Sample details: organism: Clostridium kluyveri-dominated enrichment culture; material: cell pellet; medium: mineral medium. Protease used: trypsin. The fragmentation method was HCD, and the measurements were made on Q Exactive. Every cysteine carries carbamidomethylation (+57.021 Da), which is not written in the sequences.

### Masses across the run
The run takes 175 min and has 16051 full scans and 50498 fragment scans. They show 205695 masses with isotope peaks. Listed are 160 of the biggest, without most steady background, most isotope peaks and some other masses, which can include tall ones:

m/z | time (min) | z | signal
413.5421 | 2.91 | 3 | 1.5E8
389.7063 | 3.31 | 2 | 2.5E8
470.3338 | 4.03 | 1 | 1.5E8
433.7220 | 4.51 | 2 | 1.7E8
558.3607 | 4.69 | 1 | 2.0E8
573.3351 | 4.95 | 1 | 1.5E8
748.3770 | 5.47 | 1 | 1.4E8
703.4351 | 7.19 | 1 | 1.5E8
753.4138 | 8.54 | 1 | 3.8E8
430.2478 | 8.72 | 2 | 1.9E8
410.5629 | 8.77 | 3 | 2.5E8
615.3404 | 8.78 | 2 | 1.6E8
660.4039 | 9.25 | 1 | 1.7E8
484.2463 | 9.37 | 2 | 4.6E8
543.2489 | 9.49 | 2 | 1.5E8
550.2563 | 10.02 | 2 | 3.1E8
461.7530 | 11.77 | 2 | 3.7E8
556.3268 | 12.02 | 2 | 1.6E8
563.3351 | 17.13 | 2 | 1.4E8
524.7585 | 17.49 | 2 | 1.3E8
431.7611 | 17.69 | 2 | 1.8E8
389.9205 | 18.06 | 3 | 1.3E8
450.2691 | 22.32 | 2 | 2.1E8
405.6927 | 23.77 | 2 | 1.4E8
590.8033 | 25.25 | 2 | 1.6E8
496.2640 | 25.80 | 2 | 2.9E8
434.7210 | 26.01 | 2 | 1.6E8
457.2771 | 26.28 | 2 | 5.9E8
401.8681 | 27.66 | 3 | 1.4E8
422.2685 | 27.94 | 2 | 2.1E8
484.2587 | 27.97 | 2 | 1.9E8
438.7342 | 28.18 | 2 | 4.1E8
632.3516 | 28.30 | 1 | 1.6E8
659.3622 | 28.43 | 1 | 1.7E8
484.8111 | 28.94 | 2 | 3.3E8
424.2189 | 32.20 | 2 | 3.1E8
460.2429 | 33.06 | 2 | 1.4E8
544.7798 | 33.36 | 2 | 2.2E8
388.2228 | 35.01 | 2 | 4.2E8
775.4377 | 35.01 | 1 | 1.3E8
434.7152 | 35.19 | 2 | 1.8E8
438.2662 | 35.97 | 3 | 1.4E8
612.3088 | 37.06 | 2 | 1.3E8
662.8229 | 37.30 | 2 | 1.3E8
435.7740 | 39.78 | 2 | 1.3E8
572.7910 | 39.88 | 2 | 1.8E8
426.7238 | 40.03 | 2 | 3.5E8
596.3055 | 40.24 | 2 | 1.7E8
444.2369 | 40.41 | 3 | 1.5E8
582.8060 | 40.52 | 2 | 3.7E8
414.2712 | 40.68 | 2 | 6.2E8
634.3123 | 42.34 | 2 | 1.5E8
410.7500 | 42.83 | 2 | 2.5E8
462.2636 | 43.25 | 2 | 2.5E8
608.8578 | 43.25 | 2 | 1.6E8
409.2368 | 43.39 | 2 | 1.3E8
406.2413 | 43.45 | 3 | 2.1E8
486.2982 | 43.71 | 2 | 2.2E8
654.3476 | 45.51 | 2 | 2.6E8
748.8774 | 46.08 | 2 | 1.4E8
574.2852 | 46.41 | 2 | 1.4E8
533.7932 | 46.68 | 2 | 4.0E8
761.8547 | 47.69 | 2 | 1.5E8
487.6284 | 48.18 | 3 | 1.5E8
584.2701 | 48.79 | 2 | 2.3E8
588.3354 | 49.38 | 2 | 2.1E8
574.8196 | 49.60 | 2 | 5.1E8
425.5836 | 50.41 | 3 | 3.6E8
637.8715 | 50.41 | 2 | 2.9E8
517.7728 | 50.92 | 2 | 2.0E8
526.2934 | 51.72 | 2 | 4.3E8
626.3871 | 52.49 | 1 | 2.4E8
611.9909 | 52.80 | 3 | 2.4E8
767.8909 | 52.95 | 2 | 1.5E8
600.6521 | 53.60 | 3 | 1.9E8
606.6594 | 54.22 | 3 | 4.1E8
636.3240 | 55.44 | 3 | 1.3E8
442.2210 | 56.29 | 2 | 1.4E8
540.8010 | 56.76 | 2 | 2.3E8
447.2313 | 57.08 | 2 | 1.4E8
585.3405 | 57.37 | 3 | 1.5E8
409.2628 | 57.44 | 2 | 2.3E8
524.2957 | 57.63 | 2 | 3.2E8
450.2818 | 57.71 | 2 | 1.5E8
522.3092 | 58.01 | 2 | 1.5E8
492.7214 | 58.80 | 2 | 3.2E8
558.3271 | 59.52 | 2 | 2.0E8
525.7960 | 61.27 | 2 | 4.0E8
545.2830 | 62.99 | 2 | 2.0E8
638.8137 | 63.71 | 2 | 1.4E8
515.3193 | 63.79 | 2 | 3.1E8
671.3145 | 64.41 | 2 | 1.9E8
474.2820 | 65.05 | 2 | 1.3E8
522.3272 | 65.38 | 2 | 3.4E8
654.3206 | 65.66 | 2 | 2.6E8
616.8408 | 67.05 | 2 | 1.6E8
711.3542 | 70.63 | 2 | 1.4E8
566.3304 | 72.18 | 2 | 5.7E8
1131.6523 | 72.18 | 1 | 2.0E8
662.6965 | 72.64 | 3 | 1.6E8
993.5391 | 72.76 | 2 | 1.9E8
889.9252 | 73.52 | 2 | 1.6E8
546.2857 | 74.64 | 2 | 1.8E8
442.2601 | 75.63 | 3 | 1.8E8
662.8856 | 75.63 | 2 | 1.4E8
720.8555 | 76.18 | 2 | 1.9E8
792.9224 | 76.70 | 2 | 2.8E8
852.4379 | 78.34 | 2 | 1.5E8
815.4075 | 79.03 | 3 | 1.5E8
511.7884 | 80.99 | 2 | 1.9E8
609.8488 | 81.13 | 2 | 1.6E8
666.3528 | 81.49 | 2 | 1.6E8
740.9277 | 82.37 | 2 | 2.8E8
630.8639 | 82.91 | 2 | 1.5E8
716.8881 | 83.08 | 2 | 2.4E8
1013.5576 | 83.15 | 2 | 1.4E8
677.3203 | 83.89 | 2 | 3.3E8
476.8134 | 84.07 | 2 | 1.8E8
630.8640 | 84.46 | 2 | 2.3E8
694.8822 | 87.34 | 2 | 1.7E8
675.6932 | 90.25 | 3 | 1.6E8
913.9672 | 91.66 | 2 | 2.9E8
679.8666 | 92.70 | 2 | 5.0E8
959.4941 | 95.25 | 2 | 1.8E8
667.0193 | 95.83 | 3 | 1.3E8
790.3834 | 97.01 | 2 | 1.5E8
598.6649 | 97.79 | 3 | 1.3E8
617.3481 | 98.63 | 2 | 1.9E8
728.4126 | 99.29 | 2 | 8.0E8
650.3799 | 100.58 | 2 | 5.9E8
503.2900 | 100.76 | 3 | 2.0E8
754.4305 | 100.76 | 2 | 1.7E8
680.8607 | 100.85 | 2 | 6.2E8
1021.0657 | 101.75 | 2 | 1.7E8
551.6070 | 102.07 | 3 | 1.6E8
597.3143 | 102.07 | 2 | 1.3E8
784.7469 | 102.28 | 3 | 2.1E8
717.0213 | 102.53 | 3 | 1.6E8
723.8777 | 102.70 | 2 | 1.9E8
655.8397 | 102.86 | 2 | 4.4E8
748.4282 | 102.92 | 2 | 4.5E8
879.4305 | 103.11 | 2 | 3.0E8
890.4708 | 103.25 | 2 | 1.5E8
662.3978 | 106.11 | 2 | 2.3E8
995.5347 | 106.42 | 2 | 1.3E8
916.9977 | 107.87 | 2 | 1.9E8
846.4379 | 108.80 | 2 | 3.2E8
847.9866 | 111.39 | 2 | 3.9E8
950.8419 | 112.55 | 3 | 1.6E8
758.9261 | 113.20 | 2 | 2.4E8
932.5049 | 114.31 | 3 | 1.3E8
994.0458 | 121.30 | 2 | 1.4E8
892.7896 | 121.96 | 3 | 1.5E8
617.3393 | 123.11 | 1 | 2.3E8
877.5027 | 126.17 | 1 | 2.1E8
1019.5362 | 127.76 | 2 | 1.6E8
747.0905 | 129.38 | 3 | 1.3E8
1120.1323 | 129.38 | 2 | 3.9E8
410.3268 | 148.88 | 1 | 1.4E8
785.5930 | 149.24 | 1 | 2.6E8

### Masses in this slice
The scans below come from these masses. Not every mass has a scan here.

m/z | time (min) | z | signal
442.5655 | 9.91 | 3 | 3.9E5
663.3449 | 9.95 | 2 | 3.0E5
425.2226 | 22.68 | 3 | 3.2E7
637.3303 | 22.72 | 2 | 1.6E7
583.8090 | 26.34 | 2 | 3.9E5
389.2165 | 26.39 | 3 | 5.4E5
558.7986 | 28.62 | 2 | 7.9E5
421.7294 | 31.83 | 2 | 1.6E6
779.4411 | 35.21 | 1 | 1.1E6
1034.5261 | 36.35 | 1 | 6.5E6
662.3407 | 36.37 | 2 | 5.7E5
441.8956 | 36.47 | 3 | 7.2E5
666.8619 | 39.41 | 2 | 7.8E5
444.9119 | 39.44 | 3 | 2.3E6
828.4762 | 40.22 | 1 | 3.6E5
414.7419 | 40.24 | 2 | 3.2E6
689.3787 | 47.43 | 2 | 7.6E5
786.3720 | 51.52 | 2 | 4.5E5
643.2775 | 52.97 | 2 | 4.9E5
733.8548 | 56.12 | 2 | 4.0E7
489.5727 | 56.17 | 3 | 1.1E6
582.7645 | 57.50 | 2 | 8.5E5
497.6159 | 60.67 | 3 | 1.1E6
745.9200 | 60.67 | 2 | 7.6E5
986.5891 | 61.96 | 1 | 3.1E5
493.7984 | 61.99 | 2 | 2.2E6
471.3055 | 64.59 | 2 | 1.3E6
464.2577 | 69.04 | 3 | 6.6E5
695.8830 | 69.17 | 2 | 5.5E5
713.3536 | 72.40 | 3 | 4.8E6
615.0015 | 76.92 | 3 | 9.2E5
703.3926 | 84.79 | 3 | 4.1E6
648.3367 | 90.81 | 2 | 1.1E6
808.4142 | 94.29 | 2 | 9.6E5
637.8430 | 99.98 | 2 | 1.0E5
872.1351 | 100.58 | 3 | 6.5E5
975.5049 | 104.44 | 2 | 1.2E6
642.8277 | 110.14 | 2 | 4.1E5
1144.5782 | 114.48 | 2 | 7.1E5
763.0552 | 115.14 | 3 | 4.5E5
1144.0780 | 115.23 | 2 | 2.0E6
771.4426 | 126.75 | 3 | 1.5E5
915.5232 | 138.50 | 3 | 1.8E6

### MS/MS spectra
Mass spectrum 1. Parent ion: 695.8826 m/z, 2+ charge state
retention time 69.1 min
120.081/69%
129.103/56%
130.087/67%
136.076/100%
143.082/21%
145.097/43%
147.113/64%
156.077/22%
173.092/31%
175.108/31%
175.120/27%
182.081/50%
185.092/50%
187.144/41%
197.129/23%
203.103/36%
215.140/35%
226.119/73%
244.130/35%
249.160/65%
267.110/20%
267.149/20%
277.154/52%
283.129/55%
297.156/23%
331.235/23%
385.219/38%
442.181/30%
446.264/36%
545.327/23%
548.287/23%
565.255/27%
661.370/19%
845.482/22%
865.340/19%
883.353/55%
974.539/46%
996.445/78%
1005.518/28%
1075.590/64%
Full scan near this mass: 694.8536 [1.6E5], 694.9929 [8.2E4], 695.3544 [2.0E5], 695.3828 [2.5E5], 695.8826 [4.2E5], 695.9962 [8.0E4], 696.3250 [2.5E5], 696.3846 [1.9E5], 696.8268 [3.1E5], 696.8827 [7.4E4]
Ranked matches: {"TTLTEAILYHTK": 0.99}
Identified fragments: 129.103 y1-H2O+ | 130.087 y1-NH3+ | 136.076 immonium Y | 147.113 y1+ | 175.108 a2+ | 185.092 b2-H2O+ | 203.103 b2+ | 385.219 y3+ | 548.287 y4+ | 661.370 y5+ | 845.482 y7+ | 974.539 y8+ | 1075.590 y9+

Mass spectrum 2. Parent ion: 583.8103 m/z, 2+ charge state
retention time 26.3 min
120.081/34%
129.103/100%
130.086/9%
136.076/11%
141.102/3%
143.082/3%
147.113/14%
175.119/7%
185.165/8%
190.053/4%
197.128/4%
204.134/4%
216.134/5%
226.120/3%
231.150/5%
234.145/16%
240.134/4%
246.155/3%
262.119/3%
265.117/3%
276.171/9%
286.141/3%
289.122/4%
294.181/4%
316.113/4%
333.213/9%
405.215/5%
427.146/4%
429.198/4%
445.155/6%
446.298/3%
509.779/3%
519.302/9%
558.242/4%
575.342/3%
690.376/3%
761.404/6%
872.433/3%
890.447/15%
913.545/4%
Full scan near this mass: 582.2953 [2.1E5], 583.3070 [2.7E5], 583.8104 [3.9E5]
Ranked matches: {"FKEADEIVSK with an M+1 precursor": 0.99}
Identified fragments: 120.081 immonium F | 129.103 y1-H2O+ | 130.086 y1-NH3+ | 147.113 y1+ | 216.134 y2-H2O+ | 234.145 y2+ | 276.171 b2+ | 316.113 int. EAD | 333.213 y3+ | 405.215 b3+ | 429.198 int. ADEI | 445.155 int. EADE | 446.298 y4+ | 509.779 y9++ | 575.342 y5+ | 690.376 y6+ | 761.404 y7+ | 872.433 y8-H2O+ | 890.447 y8+

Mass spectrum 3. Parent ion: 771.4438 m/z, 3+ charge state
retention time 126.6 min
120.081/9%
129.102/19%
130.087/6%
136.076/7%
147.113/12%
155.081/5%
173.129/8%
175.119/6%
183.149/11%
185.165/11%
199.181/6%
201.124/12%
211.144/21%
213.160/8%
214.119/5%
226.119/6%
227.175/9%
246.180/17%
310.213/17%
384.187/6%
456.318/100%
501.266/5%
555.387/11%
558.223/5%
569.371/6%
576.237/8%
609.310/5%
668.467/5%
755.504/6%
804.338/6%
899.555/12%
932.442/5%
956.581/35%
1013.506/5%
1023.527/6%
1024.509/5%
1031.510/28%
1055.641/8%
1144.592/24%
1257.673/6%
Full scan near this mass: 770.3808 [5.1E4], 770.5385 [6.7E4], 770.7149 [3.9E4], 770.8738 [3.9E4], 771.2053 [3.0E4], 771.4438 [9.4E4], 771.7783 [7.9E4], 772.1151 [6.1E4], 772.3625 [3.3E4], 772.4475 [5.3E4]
Ranked matches: {"LSMEDIDKVILVGGSSLVPLVK": 0.99}
Identified fragments: 129.102 y1-H2O+ | 130.087 y1-NH3+ | 147.113 y1+ | 173.129 a2+ | 183.149 int. PL-CO | 185.165 int. VI-CO | 199.181 int. IL-CO | 201.124 b2+ | 211.144 int. PL | 213.160 int. VI | 214.119 int. VGG | 227.175 int. IL | 246.180 y2+ | 310.213 int. LVP | 456.318 y4+ | 555.387 y5+ | 558.223 b5-H2O+ | 576.237 b5+ | 668.467 y6+ | 755.504 y7+ | 804.338 b7+ | 899.555 y9+ | 932.442 b8+ | 956.581 y10+ | 1013.506 b9-H2O+ | 1031.510 b9+ | 1055.641 y11+ | 1144.592 b10+ | 1257.673 b11+

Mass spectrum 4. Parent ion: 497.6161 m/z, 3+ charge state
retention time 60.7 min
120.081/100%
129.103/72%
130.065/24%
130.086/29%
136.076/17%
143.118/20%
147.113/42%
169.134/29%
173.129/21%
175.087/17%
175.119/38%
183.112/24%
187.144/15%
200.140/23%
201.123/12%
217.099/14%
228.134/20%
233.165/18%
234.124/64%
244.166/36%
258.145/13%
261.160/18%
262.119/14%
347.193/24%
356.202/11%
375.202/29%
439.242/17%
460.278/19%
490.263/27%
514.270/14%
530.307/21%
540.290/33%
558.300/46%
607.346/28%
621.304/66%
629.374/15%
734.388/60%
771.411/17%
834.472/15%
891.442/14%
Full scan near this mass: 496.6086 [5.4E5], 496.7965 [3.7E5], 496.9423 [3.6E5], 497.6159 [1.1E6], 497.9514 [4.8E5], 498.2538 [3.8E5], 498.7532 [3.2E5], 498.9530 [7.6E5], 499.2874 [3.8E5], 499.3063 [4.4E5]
Ranked matches: {"RAGATTVNIFLAEK": 0.99}
Identified fragments: 120.081 immonium F | 129.103 y1-H2O+ | 130.086 y1-NH3+ | 147.113 y1+ | 258.145 y2-H2O+ | 347.193 y3+ | 356.202 b4+ | 375.202 int. NIF | 439.242 b5-H2O+ | 460.278 y4+ | 530.307 a6+ | 540.290 b6-H2O+ | 558.300 b6+ | 607.346 y5+ | 771.411 b8+ | 834.472 y7+

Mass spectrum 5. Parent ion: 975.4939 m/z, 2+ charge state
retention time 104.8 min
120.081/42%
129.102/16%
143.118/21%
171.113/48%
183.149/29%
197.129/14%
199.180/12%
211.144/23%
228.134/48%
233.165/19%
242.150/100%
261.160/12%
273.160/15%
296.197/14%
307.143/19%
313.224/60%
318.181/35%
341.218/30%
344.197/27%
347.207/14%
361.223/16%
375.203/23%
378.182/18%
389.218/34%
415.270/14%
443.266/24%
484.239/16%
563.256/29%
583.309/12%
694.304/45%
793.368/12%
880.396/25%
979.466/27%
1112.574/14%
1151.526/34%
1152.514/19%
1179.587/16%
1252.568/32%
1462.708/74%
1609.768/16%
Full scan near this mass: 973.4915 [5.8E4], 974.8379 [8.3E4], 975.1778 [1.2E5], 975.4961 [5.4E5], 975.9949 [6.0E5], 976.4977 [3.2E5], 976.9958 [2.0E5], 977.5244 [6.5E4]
Ranked matches: {"LGAVFPLTGDVSVMGQACK": 0.99}
Identified fragments: 120.081 immonium F | 129.102 y1-H2O+ | 143.118 a2+ | 171.113 b2+ | 183.149 int. PL-CO | 211.144 int. PL | 228.134 int. GAV | 242.150 b3+ | 307.143 y2+ | 313.224 a4+ | 318.181 int. AVF | 341.218 b4+ | 344.197 int. VFP | 375.203 int. GAVF | 378.182 y3+ | 484.239 int. PLTGD | 563.256 y5+ | 583.309 int. PLTGDV | 694.304 y6+ | 793.368 y7+ | 880.396 y8+ | 979.466 y9+ | 1151.526 y11+ | 1252.568 y12+ | 1462.708 y14+ | 1609.768 y15+

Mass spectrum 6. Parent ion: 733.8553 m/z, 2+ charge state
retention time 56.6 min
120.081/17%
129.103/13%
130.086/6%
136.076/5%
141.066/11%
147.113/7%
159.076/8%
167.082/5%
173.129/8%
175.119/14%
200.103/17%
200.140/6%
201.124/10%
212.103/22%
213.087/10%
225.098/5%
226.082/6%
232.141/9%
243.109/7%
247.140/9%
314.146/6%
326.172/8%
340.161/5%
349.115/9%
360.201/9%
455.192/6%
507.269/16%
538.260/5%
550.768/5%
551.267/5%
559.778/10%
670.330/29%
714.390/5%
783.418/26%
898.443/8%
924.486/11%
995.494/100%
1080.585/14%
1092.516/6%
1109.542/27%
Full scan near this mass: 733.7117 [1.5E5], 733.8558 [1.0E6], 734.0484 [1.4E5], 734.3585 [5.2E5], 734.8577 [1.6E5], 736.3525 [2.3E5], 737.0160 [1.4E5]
Ranked matches: {"GTAQNPDIYFQGR": 0.99}
Identified fragments: 120.081 immonium F | 136.076 immonium Y | 141.066 b2-H2O+ | 159.076 b2+ | 175.119 y1+ | 200.103 int. AQ | 212.103 b3-H2O+ | 213.087 int. PD | 232.141 y2+ | 243.109 int. QN | 314.146 int. AQN | 326.172 int. PDI | 340.161 b4-H2O+ | 360.201 y3+ | 455.192 b5-NH3+ | 507.269 y4+ | 670.330 y5+ | 783.418 y6+ | 898.443 y7+ | 995.494 y8+ | 1092.516 y9-NH3+ | 1109.542 y9+

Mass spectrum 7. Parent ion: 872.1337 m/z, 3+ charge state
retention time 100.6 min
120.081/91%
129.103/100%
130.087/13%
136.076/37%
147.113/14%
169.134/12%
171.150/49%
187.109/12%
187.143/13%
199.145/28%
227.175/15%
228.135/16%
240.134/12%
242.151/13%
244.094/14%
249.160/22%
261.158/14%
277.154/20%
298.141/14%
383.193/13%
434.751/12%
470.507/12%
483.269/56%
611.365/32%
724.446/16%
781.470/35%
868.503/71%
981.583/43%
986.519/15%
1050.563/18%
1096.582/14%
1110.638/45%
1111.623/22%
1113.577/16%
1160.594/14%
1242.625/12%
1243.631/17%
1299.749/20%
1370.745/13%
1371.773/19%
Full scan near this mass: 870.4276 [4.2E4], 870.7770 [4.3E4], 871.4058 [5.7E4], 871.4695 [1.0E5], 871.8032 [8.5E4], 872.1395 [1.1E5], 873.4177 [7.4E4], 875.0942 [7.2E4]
Ranked matches: {"VVDSLKENEVEFIELSGIKPNPR with an M+2 precursor": 0.75, "VVDSLKEN[Deamidated]EVEFIELSGIKPNPR with an M+1 precursor": 0.10}
The 1 Da shift has two readings: isotope or deamidation.
Identified fragments (first sequence): 120.081 immonium F | 171.150 a2+ | 199.145 b2+ | 244.094 int. EN | 261.158 int. FI | 383.193 b4-H2O+ | 434.751 y8++ | 483.269 y4+ | 611.365 y5+ | 724.446 y6+ | 781.470 y7+ | 868.503 y8+ | 981.583 y9+ | 1110.638 y10+ | 1113.577 b10+ | 1242.625 b11+ | 1243.631 b11+ M+1

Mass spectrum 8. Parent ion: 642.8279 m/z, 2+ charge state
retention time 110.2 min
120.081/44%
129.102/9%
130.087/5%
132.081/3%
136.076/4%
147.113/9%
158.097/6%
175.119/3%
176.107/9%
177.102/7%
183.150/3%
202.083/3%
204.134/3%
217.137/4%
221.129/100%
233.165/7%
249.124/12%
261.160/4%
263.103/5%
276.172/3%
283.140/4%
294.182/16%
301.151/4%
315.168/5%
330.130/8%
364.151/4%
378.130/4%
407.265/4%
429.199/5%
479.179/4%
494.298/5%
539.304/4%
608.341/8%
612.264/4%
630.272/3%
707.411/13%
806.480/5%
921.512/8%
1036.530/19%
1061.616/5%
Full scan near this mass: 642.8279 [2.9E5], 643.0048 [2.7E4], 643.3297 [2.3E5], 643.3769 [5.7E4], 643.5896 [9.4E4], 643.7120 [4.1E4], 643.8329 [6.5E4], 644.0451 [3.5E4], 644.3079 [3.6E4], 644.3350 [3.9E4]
Ranked matches: {"TFDDVVNSIFK": 0.99}
Identified fragments: 120.081 immonium F | 129.102 y1-H2O+ | 130.087 y1-NH3+ | 147.113 y1+ | 202.083 int. NS | 221.129 a2+ | 233.165 int. IF-CO | 249.124 b2+ | 261.160 int. IF | 263.103 int. FD | 276.172 y2-H2O+ | 283.140 int. VNS-H2O | 294.182 y2+ | 301.151 int. VNS | 315.168 int. NSI | 330.130 int. DDV | 364.151 b3+ | 378.130 int. FDD | 407.265 y3+ | 429.199 int. DDVV | 479.179 b4+ | 494.298 y4+ | 608.341 y5+ | 707.411 y6+ | 806.480 y7+ | 921.512 y8+ | 1036.530 y9+

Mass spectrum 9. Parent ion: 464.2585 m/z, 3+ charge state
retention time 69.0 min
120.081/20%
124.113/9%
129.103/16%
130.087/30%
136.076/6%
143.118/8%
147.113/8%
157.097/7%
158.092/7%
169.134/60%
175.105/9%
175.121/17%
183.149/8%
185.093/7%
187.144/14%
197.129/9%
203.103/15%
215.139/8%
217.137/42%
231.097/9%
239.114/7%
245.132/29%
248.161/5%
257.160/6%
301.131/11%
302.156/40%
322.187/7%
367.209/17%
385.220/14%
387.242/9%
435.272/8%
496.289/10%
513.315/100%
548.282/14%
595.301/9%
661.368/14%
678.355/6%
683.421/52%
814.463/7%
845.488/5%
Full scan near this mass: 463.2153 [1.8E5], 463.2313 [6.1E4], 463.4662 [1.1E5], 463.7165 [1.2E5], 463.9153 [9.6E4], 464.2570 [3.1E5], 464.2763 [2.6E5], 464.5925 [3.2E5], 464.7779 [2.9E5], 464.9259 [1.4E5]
The same neutral mass as scan 1, in a different charge state and at about the same time. The peaks in common include scan 1's b2+, y1+, y3+, y4+, y5+ and y7+.
Ranked matches: {"TTLTEAILYHTK": 0.99}
Identified fragments: 129.103 y1-H2O+ | 130.087 y1-NH3+ | 136.076 immonium Y | 147.113 y1+ | 175.105 a2+ | 185.093 b2-H2O+ | 203.103 b2+ | 248.161 y2+ | 367.209 y3-H2O+ | 385.220 y3+ | 548.282 y4+ | 661.368 y5+ | 845.488 y7+

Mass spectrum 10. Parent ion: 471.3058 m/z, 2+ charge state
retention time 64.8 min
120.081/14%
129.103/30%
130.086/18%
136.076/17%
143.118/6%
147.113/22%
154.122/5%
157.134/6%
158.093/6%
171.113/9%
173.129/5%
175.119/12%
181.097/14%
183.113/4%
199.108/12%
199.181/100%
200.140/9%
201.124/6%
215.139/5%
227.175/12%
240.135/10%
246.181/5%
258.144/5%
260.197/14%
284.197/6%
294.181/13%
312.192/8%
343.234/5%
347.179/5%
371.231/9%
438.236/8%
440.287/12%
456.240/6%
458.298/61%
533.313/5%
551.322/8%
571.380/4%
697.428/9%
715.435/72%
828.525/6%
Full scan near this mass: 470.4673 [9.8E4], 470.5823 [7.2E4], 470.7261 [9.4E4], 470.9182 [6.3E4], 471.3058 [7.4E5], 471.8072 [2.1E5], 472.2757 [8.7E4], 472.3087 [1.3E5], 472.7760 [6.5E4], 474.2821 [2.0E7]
Ranked matches: {"LIGSLPTIK": 0.99}
Identified fragments: 129.103 y1-H2O+ | 130.086 y1-NH3+ | 143.118 int. IG-CO | 147.113 y1+ | 171.113 int. IG | 173.129 int. SL-CO | 181.097 int. PT-H2O | 183.113 int. SL-H2O | 199.108 int. PT | 199.181 a2+ | 201.124 int. SL | 215.139 int. TI | 227.175 b2+ | 240.135 int. IGS-H2O | 258.144 int. IGS | 260.197 y2+ | 284.197 b3+ | 294.181 int. LPT-H2O | 312.192 int. LPT | 343.234 y3-H2O+ | 371.231 b4+ | 440.287 y4-H2O+ | 458.298 y4+ | 571.380 y5+ | 697.428 y7-H2O+ | 715.435 y7+ | 828.525 y8+

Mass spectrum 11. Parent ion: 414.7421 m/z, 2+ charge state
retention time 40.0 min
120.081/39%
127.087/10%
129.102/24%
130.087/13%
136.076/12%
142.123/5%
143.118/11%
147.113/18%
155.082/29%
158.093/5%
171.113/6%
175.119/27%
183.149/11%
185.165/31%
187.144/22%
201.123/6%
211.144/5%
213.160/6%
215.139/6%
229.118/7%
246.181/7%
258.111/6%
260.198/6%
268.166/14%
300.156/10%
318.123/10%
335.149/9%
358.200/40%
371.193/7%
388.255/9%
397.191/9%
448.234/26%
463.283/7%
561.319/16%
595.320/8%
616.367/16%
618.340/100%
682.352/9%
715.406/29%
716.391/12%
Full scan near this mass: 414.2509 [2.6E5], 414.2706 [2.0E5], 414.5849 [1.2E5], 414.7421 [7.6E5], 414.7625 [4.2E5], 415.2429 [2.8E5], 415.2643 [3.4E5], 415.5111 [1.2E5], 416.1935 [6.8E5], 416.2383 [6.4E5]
Ranked matches: {"IPGIICR": 0.99}
Identified fragments: 127.087 int. PG-CO | 143.118 int. GI-CO | 155.082 int. PG | 158.093 y1-NH3+ | 171.113 int. GI | 175.119 y1+ | 183.149 a2+ | 211.144 b2+ | 268.166 b3+ | 318.123 y2-NH3+ | 335.149 y2+ | 358.200 y6++ | 448.234 y3+ | 561.319 y4+ | 618.340 y5+

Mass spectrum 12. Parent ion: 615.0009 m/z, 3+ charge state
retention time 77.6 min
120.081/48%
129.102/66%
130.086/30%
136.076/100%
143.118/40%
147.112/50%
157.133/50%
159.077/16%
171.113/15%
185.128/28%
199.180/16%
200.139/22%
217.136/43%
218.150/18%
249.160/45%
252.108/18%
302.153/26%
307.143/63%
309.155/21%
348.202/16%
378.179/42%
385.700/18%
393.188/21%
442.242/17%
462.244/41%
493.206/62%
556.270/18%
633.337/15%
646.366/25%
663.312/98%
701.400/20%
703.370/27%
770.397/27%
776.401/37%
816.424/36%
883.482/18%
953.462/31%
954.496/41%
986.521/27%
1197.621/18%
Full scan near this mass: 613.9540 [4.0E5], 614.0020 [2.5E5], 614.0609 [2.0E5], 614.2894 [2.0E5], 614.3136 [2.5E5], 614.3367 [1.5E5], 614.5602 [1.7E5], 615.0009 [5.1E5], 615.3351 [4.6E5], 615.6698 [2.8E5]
Ranked matches: {"LAPLHNPPNIIGIN[Deamidated]ACK": 0.99}
Identified fragments: 129.102 y1-H2O+ | 130.086 y1-NH3+ | 147.112 y1+ | 157.133 a2+ | 185.128 b2+ | 307.143 y2+ | 309.155 int. NPP | 348.202 int. PLH | 378.179 y3+ | 462.244 int. PLHN | 493.206 y4+ | 646.366 b6+ | 663.312 y6+ | 776.401 y7+ | 1197.621 y11+

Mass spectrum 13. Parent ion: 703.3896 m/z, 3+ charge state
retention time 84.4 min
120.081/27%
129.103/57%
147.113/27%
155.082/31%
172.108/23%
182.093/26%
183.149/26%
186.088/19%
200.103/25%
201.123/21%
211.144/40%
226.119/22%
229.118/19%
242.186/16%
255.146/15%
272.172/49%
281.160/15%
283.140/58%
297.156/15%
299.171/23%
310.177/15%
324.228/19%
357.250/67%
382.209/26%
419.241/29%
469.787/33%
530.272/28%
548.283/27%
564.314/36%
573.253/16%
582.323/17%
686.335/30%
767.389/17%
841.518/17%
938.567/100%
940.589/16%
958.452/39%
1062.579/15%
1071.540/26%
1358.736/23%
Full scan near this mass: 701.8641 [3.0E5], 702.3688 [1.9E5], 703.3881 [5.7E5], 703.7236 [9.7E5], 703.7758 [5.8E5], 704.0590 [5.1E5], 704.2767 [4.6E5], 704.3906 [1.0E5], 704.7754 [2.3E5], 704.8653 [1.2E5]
Ranked matches: {"GQSIKEGEELVPGQVSIPLK": 0.90}
Identified fragments: 129.103 y1-H2O+ | 147.113 y1+ | 186.088 b2+ | 242.186 y2-H2O+ | 283.140 int. PGQ | 324.228 int. IPL | 357.250 y3+ | 382.209 int. VPGQ | 469.787 y9++ | 582.323 int. PGQVSI | 841.518 y8+ | 938.567 y9+ | 958.452 b9+ | 1071.540 b10+

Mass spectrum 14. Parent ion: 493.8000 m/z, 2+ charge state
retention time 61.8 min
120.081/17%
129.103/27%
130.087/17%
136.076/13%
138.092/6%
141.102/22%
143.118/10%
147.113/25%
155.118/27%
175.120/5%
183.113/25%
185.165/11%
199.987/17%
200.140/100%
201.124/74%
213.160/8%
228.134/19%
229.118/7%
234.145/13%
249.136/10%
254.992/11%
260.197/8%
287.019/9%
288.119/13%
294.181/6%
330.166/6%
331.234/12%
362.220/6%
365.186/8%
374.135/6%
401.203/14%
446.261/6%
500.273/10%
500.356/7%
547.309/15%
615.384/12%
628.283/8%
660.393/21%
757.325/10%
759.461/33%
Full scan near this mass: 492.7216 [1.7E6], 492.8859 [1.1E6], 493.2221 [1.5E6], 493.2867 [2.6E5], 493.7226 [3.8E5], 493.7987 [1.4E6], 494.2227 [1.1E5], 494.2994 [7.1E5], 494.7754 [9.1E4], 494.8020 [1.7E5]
Ranked matches: {"NIVLTDALK": 0.99}
Identified fragments: 129.103 y1-H2O+ | 130.087 y1-NH3+ | 147.113 y1+ | 200.140 a2+ | 228.134 b2+ | 260.197 y2+ | 288.119 int. TDA | 330.166 int. LTD | 331.234 y3+ | 401.203 int. LTDA | 446.261 y4+ | 547.309 y5+ | 660.393 y6+ | 759.461 y7+

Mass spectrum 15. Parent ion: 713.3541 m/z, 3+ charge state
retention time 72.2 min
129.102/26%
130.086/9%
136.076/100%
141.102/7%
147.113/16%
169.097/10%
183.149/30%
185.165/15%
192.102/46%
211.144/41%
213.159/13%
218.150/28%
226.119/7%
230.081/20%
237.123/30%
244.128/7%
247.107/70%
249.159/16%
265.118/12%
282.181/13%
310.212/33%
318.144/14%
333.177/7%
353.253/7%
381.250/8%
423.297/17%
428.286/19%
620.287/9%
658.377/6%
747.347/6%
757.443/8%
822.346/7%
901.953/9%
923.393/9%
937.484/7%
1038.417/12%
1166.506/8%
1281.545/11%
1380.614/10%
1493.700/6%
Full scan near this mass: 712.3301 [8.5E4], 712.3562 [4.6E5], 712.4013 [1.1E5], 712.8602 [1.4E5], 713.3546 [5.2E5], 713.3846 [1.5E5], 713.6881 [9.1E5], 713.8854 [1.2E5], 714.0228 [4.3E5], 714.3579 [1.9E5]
Ranked matches: none found

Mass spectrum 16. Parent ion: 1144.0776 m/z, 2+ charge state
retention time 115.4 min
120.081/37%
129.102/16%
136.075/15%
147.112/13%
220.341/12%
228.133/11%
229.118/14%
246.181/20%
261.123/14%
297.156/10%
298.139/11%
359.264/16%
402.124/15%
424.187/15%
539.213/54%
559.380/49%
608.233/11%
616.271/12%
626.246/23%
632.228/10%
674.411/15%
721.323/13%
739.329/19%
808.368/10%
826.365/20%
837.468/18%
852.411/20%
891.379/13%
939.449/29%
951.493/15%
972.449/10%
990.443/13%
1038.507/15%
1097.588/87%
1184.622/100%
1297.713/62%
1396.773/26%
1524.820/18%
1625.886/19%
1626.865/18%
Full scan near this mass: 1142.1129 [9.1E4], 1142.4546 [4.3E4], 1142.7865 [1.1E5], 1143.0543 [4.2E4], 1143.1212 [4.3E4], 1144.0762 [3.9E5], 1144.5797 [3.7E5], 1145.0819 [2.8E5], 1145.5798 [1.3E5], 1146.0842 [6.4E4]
Ranked matches: {"LDGGN[Deamidated]GFTGAVISPYYDSLLVK": 0.90}
Identified fragments: 120.081 immonium F | 129.102 y1-H2O+ | 136.075 immonium Y | 147.112 y1+ | 228.133 int. GAV | 229.118 b2+ | 246.181 y2+ | 261.123 int. PY | 359.264 y3+ | 424.187 int. PYY | 539.213 int. PYYD | 559.380 y5+ | 626.246 int. PYYDS | 674.411 y6+ | 739.329 int. PYYDSL | 837.468 y7+ | 891.379 b10+ | 972.449 b11-H2O+ | 990.443 b11+ | 1097.588 y9+ | 1184.622 y10+ | 1297.713 y11+ | 1396.773 y12+ | 1524.820 y14+ | 1625.886 y15+

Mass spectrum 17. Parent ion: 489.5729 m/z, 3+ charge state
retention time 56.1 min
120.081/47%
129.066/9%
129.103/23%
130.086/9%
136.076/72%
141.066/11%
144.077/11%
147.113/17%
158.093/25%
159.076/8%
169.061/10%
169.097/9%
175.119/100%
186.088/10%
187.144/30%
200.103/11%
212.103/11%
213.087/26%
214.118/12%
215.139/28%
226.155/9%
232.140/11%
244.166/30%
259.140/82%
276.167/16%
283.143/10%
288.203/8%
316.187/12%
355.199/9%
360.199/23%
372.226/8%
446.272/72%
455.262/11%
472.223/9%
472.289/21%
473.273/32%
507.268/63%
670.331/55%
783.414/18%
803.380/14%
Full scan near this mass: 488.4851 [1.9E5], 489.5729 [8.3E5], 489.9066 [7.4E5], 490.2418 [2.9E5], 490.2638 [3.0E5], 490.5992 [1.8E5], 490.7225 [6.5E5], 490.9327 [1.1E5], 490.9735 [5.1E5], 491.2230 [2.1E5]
The same neutral mass as scan 6, at another charge. Shared peaks include scan 6's b2+, y1+, y2+, y3+, y4+, y5+ and y6+.
Ranked matches: {"GTAQNPDIYFQGR": 0.99}
Identified fragments: 120.081 immonium F | 136.076 immonium Y | 141.066 b2-H2O+ | 158.093 y1-NH3+ | 159.076 b2+ | 175.119 y1+ | 186.088 int. QG | 200.103 int. AQ | 212.103 b3-H2O+ | 213.087 int. PD | 232.140 y2+ | 360.199 y3+ | 507.268 y4+ | 670.331 y5+ | 783.414 y6+

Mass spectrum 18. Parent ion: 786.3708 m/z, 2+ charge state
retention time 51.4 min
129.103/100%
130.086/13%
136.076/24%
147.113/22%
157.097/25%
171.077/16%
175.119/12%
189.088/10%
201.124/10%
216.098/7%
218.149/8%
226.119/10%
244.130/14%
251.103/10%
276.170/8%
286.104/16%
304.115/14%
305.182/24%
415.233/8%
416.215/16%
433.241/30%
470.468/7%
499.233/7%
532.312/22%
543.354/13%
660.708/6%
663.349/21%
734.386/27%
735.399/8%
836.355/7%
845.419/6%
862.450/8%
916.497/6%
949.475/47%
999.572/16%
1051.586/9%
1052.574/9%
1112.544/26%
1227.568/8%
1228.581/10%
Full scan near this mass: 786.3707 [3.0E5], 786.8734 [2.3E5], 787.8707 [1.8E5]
Ranked matches: {"GVSTDYSQAMVQSAK": 0.99}
Identified fragments: 129.103 a2+ | 130.086 y1-NH3+ | 136.076 immonium Y | 147.113 y1+ | 157.097 b2+ | 171.077 int. ST-H2O | 189.088 int. ST | 201.124 y2-NH3+ | 216.098 int. SQ | 218.149 y2+ | 226.119 b3-H2O+ | 244.130 b3+ | 251.103 int. YS | 286.104 int. STD-H2O | 304.115 int. STD | 305.182 y3+ | 415.233 y4-H2O+ | 416.215 y4-NH3+ | 433.241 y4+ | 532.312 y5+ | 663.349 y6+ | 734.386 y7+ | 845.419 y8-NH3+ | 862.450 y8+ | 949.475 y9+ | 1112.544 y10+ | 1227.568 y11+ | 1228.581 y11+ M+1

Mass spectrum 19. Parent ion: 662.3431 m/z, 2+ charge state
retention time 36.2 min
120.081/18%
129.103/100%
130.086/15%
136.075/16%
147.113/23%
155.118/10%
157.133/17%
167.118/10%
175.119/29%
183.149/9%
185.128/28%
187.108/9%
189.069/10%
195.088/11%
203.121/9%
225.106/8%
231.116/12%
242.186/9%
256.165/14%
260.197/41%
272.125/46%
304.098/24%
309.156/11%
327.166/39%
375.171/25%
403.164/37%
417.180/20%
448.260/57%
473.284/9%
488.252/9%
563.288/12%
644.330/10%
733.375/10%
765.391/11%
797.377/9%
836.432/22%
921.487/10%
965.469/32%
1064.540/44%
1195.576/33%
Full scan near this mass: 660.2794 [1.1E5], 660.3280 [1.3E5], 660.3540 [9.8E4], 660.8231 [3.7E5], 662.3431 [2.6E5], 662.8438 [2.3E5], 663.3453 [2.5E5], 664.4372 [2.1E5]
Ranked matches: {"KMVEAYEQGLR": 0.99}
Identified fragments: 136.075 immonium Y | 175.119 y1+ | 473.284 y4+ | 488.252 b4+ | 765.391 y6+ | 836.432 y7+ | 965.469 y8+ | 1064.540 y9+ | 1195.576 y10+

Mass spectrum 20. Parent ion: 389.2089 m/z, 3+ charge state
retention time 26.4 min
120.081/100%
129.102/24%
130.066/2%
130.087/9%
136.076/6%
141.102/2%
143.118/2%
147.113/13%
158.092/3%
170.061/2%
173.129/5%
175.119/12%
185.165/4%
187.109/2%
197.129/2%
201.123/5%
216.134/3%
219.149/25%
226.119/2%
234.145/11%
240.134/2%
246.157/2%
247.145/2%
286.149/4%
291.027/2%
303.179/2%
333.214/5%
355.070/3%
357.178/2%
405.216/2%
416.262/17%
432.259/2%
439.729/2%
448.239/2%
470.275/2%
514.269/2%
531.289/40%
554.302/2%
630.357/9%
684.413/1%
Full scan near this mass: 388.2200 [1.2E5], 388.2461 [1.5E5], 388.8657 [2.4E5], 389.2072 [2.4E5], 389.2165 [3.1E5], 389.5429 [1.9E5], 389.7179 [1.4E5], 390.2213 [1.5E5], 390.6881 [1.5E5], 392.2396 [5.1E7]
Ranked matches: {"FKEADEIVSK": 0.90}
Identified fragments: 120.081 immonium F | 129.102 y1-H2O+ | 130.087 y1-NH3+ | 147.113 y1+ | 187.109 int. VS | 216.134 y2-H2O+ | 234.145 y2+ | 333.214 y3+ | 405.216 b3+

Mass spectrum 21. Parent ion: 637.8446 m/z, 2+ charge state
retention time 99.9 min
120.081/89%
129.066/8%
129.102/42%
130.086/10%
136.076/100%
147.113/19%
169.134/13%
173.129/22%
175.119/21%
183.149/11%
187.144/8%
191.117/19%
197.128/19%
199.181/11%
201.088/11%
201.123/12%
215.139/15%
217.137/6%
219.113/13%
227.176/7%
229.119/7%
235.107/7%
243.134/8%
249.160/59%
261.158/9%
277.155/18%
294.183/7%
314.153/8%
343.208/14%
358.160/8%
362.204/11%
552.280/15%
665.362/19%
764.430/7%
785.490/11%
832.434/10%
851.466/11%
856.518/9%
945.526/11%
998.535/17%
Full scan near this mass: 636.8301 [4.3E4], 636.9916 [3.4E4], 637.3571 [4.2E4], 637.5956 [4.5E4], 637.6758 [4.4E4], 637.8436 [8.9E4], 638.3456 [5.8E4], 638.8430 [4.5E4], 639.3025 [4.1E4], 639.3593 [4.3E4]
Ranked matches: {"LYFSVIGNSFK": 0.99}
Identified fragments: 120.081 immonium F | 129.102 y1-H2O+ | 130.086 y1-NH3+ | 136.076 immonium Y | 147.113 y1+ | 235.107 int. FS | 249.160 a2+ | 277.155 b2+ | 294.183 y2+ | 552.280 y5+ | 665.362 y6+ | 764.430 y7+ | 851.466 y8+ | 998.535 y9+

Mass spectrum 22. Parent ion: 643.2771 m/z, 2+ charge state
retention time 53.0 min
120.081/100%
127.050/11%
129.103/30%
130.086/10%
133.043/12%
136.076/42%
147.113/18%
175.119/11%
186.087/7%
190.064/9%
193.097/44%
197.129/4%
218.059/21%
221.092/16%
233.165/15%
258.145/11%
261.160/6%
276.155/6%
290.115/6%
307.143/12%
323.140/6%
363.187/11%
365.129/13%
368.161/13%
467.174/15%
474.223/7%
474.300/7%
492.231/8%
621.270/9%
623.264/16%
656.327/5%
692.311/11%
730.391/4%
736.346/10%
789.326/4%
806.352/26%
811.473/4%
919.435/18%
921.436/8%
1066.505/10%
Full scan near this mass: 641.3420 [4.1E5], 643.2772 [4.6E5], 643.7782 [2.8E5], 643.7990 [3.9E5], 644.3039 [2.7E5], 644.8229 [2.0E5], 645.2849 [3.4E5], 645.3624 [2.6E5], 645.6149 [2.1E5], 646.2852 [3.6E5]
Ranked matches: {"CGFGQLGVCCK": 0.99}
Identified fragments: 120.081 immonium F | 129.103 y1-H2O+ | 130.086 y1-NH3+ | 133.043 a1+ | 147.113 y1+ | 186.087 int. GQ | 190.064 a2+ | 218.059 b2+ | 290.115 y2-NH3+ | 307.143 y2+ | 365.129 b3+ | 467.174 y3+ | 623.264 y5+ | 736.346 y6+ | 921.436 y8+

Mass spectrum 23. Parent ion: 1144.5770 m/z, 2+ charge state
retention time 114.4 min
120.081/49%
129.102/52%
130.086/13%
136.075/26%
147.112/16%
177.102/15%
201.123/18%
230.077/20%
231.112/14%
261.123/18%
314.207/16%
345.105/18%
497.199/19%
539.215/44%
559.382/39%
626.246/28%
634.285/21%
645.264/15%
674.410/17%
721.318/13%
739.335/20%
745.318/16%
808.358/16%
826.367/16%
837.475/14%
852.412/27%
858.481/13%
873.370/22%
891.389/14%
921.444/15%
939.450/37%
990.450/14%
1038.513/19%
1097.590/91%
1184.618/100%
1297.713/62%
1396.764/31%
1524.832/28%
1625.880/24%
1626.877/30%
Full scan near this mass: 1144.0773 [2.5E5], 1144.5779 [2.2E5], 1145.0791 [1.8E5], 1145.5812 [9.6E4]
Ranked matches: {"LDGGN[Deamidated]GFTGAVISPYYDSLLVK with an M+1 precursor": 0.90}
Identified fragments: 120.081 immonium F | 129.102 y1-H2O+ | 130.086 y1-NH3+ | 136.075 immonium Y | 147.112 y1+ | 201.123 a2+ | 230.077 int. DGG | 261.123 int. PY | 314.207 int. SLL | 345.105 int. DGGN[Deamidated] | 497.199 b6-H2O+ | 539.215 int. PYYD | 559.382 y5+ | 626.246 int. PYYDS | 674.410 y6+ | 739.335 int. PYYDSL | 745.318 b8-H2O+ | 837.475 y7+ | 873.370 b10-H2O+ | 891.389 b10+ | 990.450 b11+ | 1097.590 y9+ | 1184.618 y10+ | 1297.713 y11+ | 1396.764 y12+ | 1524.832 y14+ | 1625.880 y15+ | 1626.877 y15+ M+1

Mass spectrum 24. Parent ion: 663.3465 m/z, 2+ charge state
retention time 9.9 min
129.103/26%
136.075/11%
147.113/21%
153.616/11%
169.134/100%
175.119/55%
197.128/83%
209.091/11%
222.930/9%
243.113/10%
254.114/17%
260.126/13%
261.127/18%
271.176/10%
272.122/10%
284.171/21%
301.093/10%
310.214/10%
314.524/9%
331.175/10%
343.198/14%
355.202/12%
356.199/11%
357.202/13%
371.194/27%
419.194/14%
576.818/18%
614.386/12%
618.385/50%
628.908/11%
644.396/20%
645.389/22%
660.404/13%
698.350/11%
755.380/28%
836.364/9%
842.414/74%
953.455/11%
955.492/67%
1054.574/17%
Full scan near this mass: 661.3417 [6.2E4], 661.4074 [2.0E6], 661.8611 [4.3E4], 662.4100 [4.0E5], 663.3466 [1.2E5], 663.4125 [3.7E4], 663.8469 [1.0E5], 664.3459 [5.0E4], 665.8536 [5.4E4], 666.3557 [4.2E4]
Ranked matches: {"SSPVLSGGQTGAHK": 0.99}
Identified fragments: 129.103 y1-H2O+ | 147.113 y1+ | 254.114 b3-H2O+ | 272.122 b3+ | 284.171 y2+ | 310.214 int. PVL | 343.198 a4+ | 355.202 y3+ | 371.194 b4+ | 698.350 y7+ | 755.380 y8+ | 842.414 y9+ | 953.455 b11-H2O+ | 955.492 y10+ | 1054.574 y11+

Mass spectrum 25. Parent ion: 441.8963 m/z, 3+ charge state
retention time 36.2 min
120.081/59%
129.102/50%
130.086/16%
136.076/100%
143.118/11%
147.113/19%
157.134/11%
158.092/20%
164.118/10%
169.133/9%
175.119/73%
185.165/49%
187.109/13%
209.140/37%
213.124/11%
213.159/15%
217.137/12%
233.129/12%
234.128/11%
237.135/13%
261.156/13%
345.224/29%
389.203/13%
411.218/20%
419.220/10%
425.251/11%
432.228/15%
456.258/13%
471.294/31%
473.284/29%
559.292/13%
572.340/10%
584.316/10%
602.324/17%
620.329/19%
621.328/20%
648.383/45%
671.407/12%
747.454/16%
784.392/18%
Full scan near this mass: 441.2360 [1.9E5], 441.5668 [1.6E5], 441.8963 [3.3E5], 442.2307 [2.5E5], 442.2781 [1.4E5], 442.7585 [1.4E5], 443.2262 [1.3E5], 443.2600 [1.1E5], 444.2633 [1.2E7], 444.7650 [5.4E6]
Ranked matches: {"KMVEAYEQGLR": 0.99}
Identified fragments: 136.076 immonium Y | 158.092 y1-NH3+ | 175.119 y1+ | 345.224 y3+ | 456.258 y4-NH3+ | 473.284 y4+ | 559.292 b5+ | 584.316 y5-H2O+ | 602.324 y5+

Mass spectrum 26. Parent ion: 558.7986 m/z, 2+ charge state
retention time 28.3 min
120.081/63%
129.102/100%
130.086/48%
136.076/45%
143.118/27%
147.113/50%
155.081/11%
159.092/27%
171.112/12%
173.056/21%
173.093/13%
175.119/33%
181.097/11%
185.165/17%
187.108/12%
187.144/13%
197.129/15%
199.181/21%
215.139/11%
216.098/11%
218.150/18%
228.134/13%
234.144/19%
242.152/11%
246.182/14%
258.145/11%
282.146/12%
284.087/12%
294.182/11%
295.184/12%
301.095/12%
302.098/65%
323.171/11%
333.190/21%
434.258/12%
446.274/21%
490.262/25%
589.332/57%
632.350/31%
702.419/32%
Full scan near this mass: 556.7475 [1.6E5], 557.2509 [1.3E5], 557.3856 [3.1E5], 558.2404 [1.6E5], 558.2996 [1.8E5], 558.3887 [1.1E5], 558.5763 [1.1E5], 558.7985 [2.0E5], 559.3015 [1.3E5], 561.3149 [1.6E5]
Ranked matches: {"DGEIIVGSQAK": 0.99}
Identified fragments: 129.102 y1-H2O+ | 130.086 y1-NH3+ | 147.113 y1+ | 173.056 b2+ | 218.150 y2+ | 284.087 b3-H2O+ | 302.098 b3+ | 490.262 y5+ | 589.332 y6+ | 702.419 y7+

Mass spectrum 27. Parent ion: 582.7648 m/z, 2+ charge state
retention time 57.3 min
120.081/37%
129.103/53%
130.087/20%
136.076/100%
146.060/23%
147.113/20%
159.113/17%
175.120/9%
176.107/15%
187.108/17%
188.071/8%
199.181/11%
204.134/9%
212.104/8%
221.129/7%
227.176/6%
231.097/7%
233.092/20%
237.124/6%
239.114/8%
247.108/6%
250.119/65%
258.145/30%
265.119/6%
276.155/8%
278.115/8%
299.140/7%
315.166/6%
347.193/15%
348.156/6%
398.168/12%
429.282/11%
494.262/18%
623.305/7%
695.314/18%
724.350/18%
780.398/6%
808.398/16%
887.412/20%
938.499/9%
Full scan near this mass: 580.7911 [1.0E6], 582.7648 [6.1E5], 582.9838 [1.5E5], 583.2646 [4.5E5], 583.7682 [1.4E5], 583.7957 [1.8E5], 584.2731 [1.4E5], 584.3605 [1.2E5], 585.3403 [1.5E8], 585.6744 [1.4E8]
Ranked matches: {"NYYTEFAEK": 0.99}
Identified fragments: 120.081 immonium F | 129.103 y1-H2O+ | 130.087 y1-NH3+ | 136.076 immonium Y | 147.113 y1+ | 231.097 int. TE | 237.124 int. YT-CO | 247.108 int. YT-H2O | 250.119 a2+ | 258.145 y2-H2O+ | 265.119 int. YT | 276.155 y2+ | 278.115 b2+ | 347.193 y3+ | 348.156 int. EFA | 494.262 y4+ | 623.305 y5+ | 724.350 y6+ | 887.412 y7+

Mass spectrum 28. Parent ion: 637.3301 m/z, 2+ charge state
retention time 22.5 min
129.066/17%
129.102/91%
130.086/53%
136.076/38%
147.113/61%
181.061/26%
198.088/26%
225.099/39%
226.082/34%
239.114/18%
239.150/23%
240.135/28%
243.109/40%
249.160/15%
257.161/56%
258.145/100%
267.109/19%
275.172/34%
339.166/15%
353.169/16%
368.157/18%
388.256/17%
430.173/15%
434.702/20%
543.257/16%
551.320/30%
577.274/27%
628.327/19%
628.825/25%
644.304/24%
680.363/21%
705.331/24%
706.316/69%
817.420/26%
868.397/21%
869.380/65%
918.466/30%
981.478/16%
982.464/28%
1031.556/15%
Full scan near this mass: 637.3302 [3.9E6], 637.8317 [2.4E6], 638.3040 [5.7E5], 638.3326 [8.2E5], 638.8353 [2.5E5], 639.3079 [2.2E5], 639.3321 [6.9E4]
Ranked matches: {"QNLTHEYIQK": 0.99}
Identified fragments: 129.102 y1-H2O+ | 130.086 y1-NH3+ | 136.076 immonium Y | 147.113 y1+ | 225.099 b2-H2O+ | 226.082 b2-NH3+ | 239.114 int. TH | 243.109 b2+ | 257.161 y2-H2O+ | 258.145 y2-NH3+ | 267.109 int. HE | 275.172 y2+ | 339.166 b3-NH3+ | 353.169 b6-H2O++ | 368.157 int. THE | 388.256 y3+ | 430.173 int. HEY | 434.702 b7-H2O++ | 543.257 int. HEYI | 551.320 y4+ | 577.274 b5-NH3+ | 628.327 precursor-H2O++ | 628.825 precursor-H2O++ M+1 | 680.363 y5+ | 705.331 b6-H2O+ | 706.316 b6-NH3+ | 817.420 y6+ | 868.397 b7-H2O+ | 869.380 b7-NH3+ | 918.466 y7+ | 981.478 b8-H2O+ | 982.464 b8-NH3+ | 1031.556 y8+

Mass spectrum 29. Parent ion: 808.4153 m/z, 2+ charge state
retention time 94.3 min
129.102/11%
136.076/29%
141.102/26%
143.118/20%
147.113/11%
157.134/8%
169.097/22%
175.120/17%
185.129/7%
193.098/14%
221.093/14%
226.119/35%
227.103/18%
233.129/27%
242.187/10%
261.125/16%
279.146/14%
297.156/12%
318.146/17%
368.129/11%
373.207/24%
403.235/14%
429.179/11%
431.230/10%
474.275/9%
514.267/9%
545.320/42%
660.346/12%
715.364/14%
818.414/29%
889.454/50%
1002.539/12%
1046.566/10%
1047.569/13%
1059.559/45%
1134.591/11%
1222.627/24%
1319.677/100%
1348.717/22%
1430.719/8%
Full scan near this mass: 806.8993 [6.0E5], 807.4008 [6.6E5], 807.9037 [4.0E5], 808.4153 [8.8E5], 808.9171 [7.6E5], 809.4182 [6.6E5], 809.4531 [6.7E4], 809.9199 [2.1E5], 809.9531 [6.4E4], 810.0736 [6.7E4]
Ranked matches: {"APQPYGIAGTDAWLR": 0.75, "APQPYGIAGTDAWIR": 0.25}
These differ only by I and L, which have the same mass.
Identified fragments (first sequence): 136.076 immonium Y | 141.102 a2+ | 157.134 int. IA-CO | 169.097 b2+ | 175.120 y1+ | 185.129 int. IA | 193.098 int. YG-CO | 221.093 int. YG | 226.119 int. PQ | 233.129 int. PY-CO | 261.125 int. PY | 279.146 b3-H2O+ | 297.156 b3+ | 318.146 int. PYG | 431.230 int. PYGI | 545.320 y4+ | 660.346 y5+ | 715.364 y13-H2O++ | 818.414 y7+ | 889.454 y8+ | 1002.539 y9+ | 1059.559 y10+ | 1222.627 y11+ | 1319.677 y12+ | 1430.719 y13-NH3+

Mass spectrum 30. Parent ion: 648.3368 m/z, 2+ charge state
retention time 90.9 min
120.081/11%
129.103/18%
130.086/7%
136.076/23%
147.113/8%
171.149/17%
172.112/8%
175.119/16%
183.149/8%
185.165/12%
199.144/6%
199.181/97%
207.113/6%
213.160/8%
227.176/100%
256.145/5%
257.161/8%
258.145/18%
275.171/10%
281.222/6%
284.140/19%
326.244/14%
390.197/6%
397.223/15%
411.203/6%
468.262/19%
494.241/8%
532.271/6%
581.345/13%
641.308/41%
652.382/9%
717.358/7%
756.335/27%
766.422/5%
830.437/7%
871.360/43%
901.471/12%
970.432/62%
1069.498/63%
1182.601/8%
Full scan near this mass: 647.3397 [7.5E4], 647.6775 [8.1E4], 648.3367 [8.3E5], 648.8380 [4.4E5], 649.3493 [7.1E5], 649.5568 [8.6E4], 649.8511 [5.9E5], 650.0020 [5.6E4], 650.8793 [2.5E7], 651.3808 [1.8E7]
Ranked matches: {"ILVVDDFSTMR": 0.99}
Identified fragments: 120.081 immonium F | 171.149 int. VV-CO | 175.119 y1+ | 185.165 int. LV-CO | 199.144 int. VV | 199.181 a2+ | 213.160 int. LV | 227.176 b2+ | 326.244 b3+ | 494.241 y4+ | 641.308 y5+ | 756.335 y6+ | 871.360 y7+ | 970.432 y8+ | 1069.498 y9+

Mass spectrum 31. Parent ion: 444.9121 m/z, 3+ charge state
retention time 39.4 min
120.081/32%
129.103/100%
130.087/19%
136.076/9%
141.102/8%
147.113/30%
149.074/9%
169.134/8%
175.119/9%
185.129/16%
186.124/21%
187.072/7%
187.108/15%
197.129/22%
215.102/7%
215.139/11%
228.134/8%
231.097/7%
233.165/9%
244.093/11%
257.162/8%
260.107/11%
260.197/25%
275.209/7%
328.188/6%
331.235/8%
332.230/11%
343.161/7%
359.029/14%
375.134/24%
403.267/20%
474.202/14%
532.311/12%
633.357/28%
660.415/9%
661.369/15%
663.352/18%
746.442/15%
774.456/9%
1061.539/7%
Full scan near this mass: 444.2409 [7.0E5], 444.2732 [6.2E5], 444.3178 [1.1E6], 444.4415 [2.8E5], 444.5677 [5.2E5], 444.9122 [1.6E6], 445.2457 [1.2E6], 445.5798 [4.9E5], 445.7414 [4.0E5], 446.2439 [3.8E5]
Ranked matches: {"MQDVILTEAGKK": 0.99}
Identified fragments: 129.103 y1-H2O+ | 130.087 y1-NH3+ | 147.113 y1+ | 257.162 int. AGK | 260.107 b2+ | 275.209 y2+ | 328.188 int. DVI | 332.230 y3+ | 343.161 int. QDV | 375.134 b3+ | 403.267 y4+ | 474.202 b4+ | 532.311 y5+ | 633.357 y6+ | 746.442 y7+

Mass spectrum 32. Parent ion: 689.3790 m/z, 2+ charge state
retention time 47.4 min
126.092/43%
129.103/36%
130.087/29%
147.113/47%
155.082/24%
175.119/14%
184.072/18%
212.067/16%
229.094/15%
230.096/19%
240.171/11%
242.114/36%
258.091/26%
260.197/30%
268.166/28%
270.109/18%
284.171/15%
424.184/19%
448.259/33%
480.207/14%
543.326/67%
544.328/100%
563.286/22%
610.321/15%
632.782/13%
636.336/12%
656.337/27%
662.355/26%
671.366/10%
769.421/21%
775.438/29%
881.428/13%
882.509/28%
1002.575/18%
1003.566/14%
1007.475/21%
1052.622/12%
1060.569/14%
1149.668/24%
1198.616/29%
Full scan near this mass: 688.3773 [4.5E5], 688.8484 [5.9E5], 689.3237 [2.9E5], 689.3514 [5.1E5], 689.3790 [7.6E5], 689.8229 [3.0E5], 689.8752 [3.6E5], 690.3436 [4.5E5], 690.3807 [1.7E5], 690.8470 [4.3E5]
Ranked matches: {"NNPGILISGHDLK": 0.99}
Identified fragments: 129.103 y1-H2O+ | 130.087 y1-NH3+ | 147.113 y1+ | 212.067 b2-NH3+ | 229.094 b2+ | 260.197 y2+ | 268.166 int. PGI | 656.337 y6+ | 769.421 y7+ | 882.509 y8+ | 1052.622 y10+ | 1149.668 y11+

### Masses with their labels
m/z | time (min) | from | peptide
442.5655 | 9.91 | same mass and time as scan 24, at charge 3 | SSPVLSGGQTGAHK
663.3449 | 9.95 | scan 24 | SSPVLSGGQTGAHK
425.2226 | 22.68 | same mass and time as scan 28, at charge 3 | QNLTHEYIQK
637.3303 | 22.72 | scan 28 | QNLTHEYIQK
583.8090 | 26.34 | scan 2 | FKEADEIVSK with an M+1 precursor
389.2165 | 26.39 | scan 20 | FKEADEIVSK
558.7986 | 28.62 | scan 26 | DGEIIVGSQAK
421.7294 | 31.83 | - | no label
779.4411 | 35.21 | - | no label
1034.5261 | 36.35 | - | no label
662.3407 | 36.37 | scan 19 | KMVEAYEQGLR
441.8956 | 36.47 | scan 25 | KMVEAYEQGLR
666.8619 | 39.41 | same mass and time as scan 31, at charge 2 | MQDVILTEAGKK
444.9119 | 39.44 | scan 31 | MQDVILTEAGKK
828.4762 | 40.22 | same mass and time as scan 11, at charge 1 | IPGIICR
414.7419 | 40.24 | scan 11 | IPGIICR
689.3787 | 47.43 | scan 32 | NNPGILISGHDLK
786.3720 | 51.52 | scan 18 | GVSTDYSQAMVQSAK
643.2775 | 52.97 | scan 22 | CGFGQLGVCCK
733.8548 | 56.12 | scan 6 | GTAQNPDIYFQGR
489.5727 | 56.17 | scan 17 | GTAQNPDIYFQGR
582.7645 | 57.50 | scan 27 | NYYTEFAEK
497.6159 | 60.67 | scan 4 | RAGATTVNIFLAEK
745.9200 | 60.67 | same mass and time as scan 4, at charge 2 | RAGATTVNIFLAEK
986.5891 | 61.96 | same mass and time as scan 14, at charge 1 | NIVLTDALK
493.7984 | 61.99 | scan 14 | NIVLTDALK
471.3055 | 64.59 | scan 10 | LIGSLPTIK
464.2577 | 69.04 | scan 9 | TTLTEAILYHTK
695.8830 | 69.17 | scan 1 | TTLTEAILYHTK
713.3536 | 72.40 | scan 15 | no label
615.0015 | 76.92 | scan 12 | LAPLHNPPNIIGIN[Deamidated]ACK
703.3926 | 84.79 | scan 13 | GQSIKEGEELVPGQVSIPLK
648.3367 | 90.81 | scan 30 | ILVVDDFSTMR
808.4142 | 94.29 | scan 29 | APQPYGIAGTDAWLR (I or L uncertain)
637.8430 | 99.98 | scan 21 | LYFSVIGNSFK
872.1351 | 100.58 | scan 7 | VVDSLKENEVEFIELSGIKPNPR with an M+2 precursor (uncertain)
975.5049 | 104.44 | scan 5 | LGAVFPLTGDVSVMGQACK
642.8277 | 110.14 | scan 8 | TFDDVVNSIFK
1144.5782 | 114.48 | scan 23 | LDGGN[Deamidated]GFTGAVISPYYDSLLVK with an M+1 precursor
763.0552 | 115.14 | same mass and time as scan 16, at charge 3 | LDGGN[Deamidated]GFTGAVISPYYDSLLVK
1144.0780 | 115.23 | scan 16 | LDGGN[Deamidated]GFTGAVISPYYDSLLVK
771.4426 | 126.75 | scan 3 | LSMEDIDKVILVGGSSLVPLVK
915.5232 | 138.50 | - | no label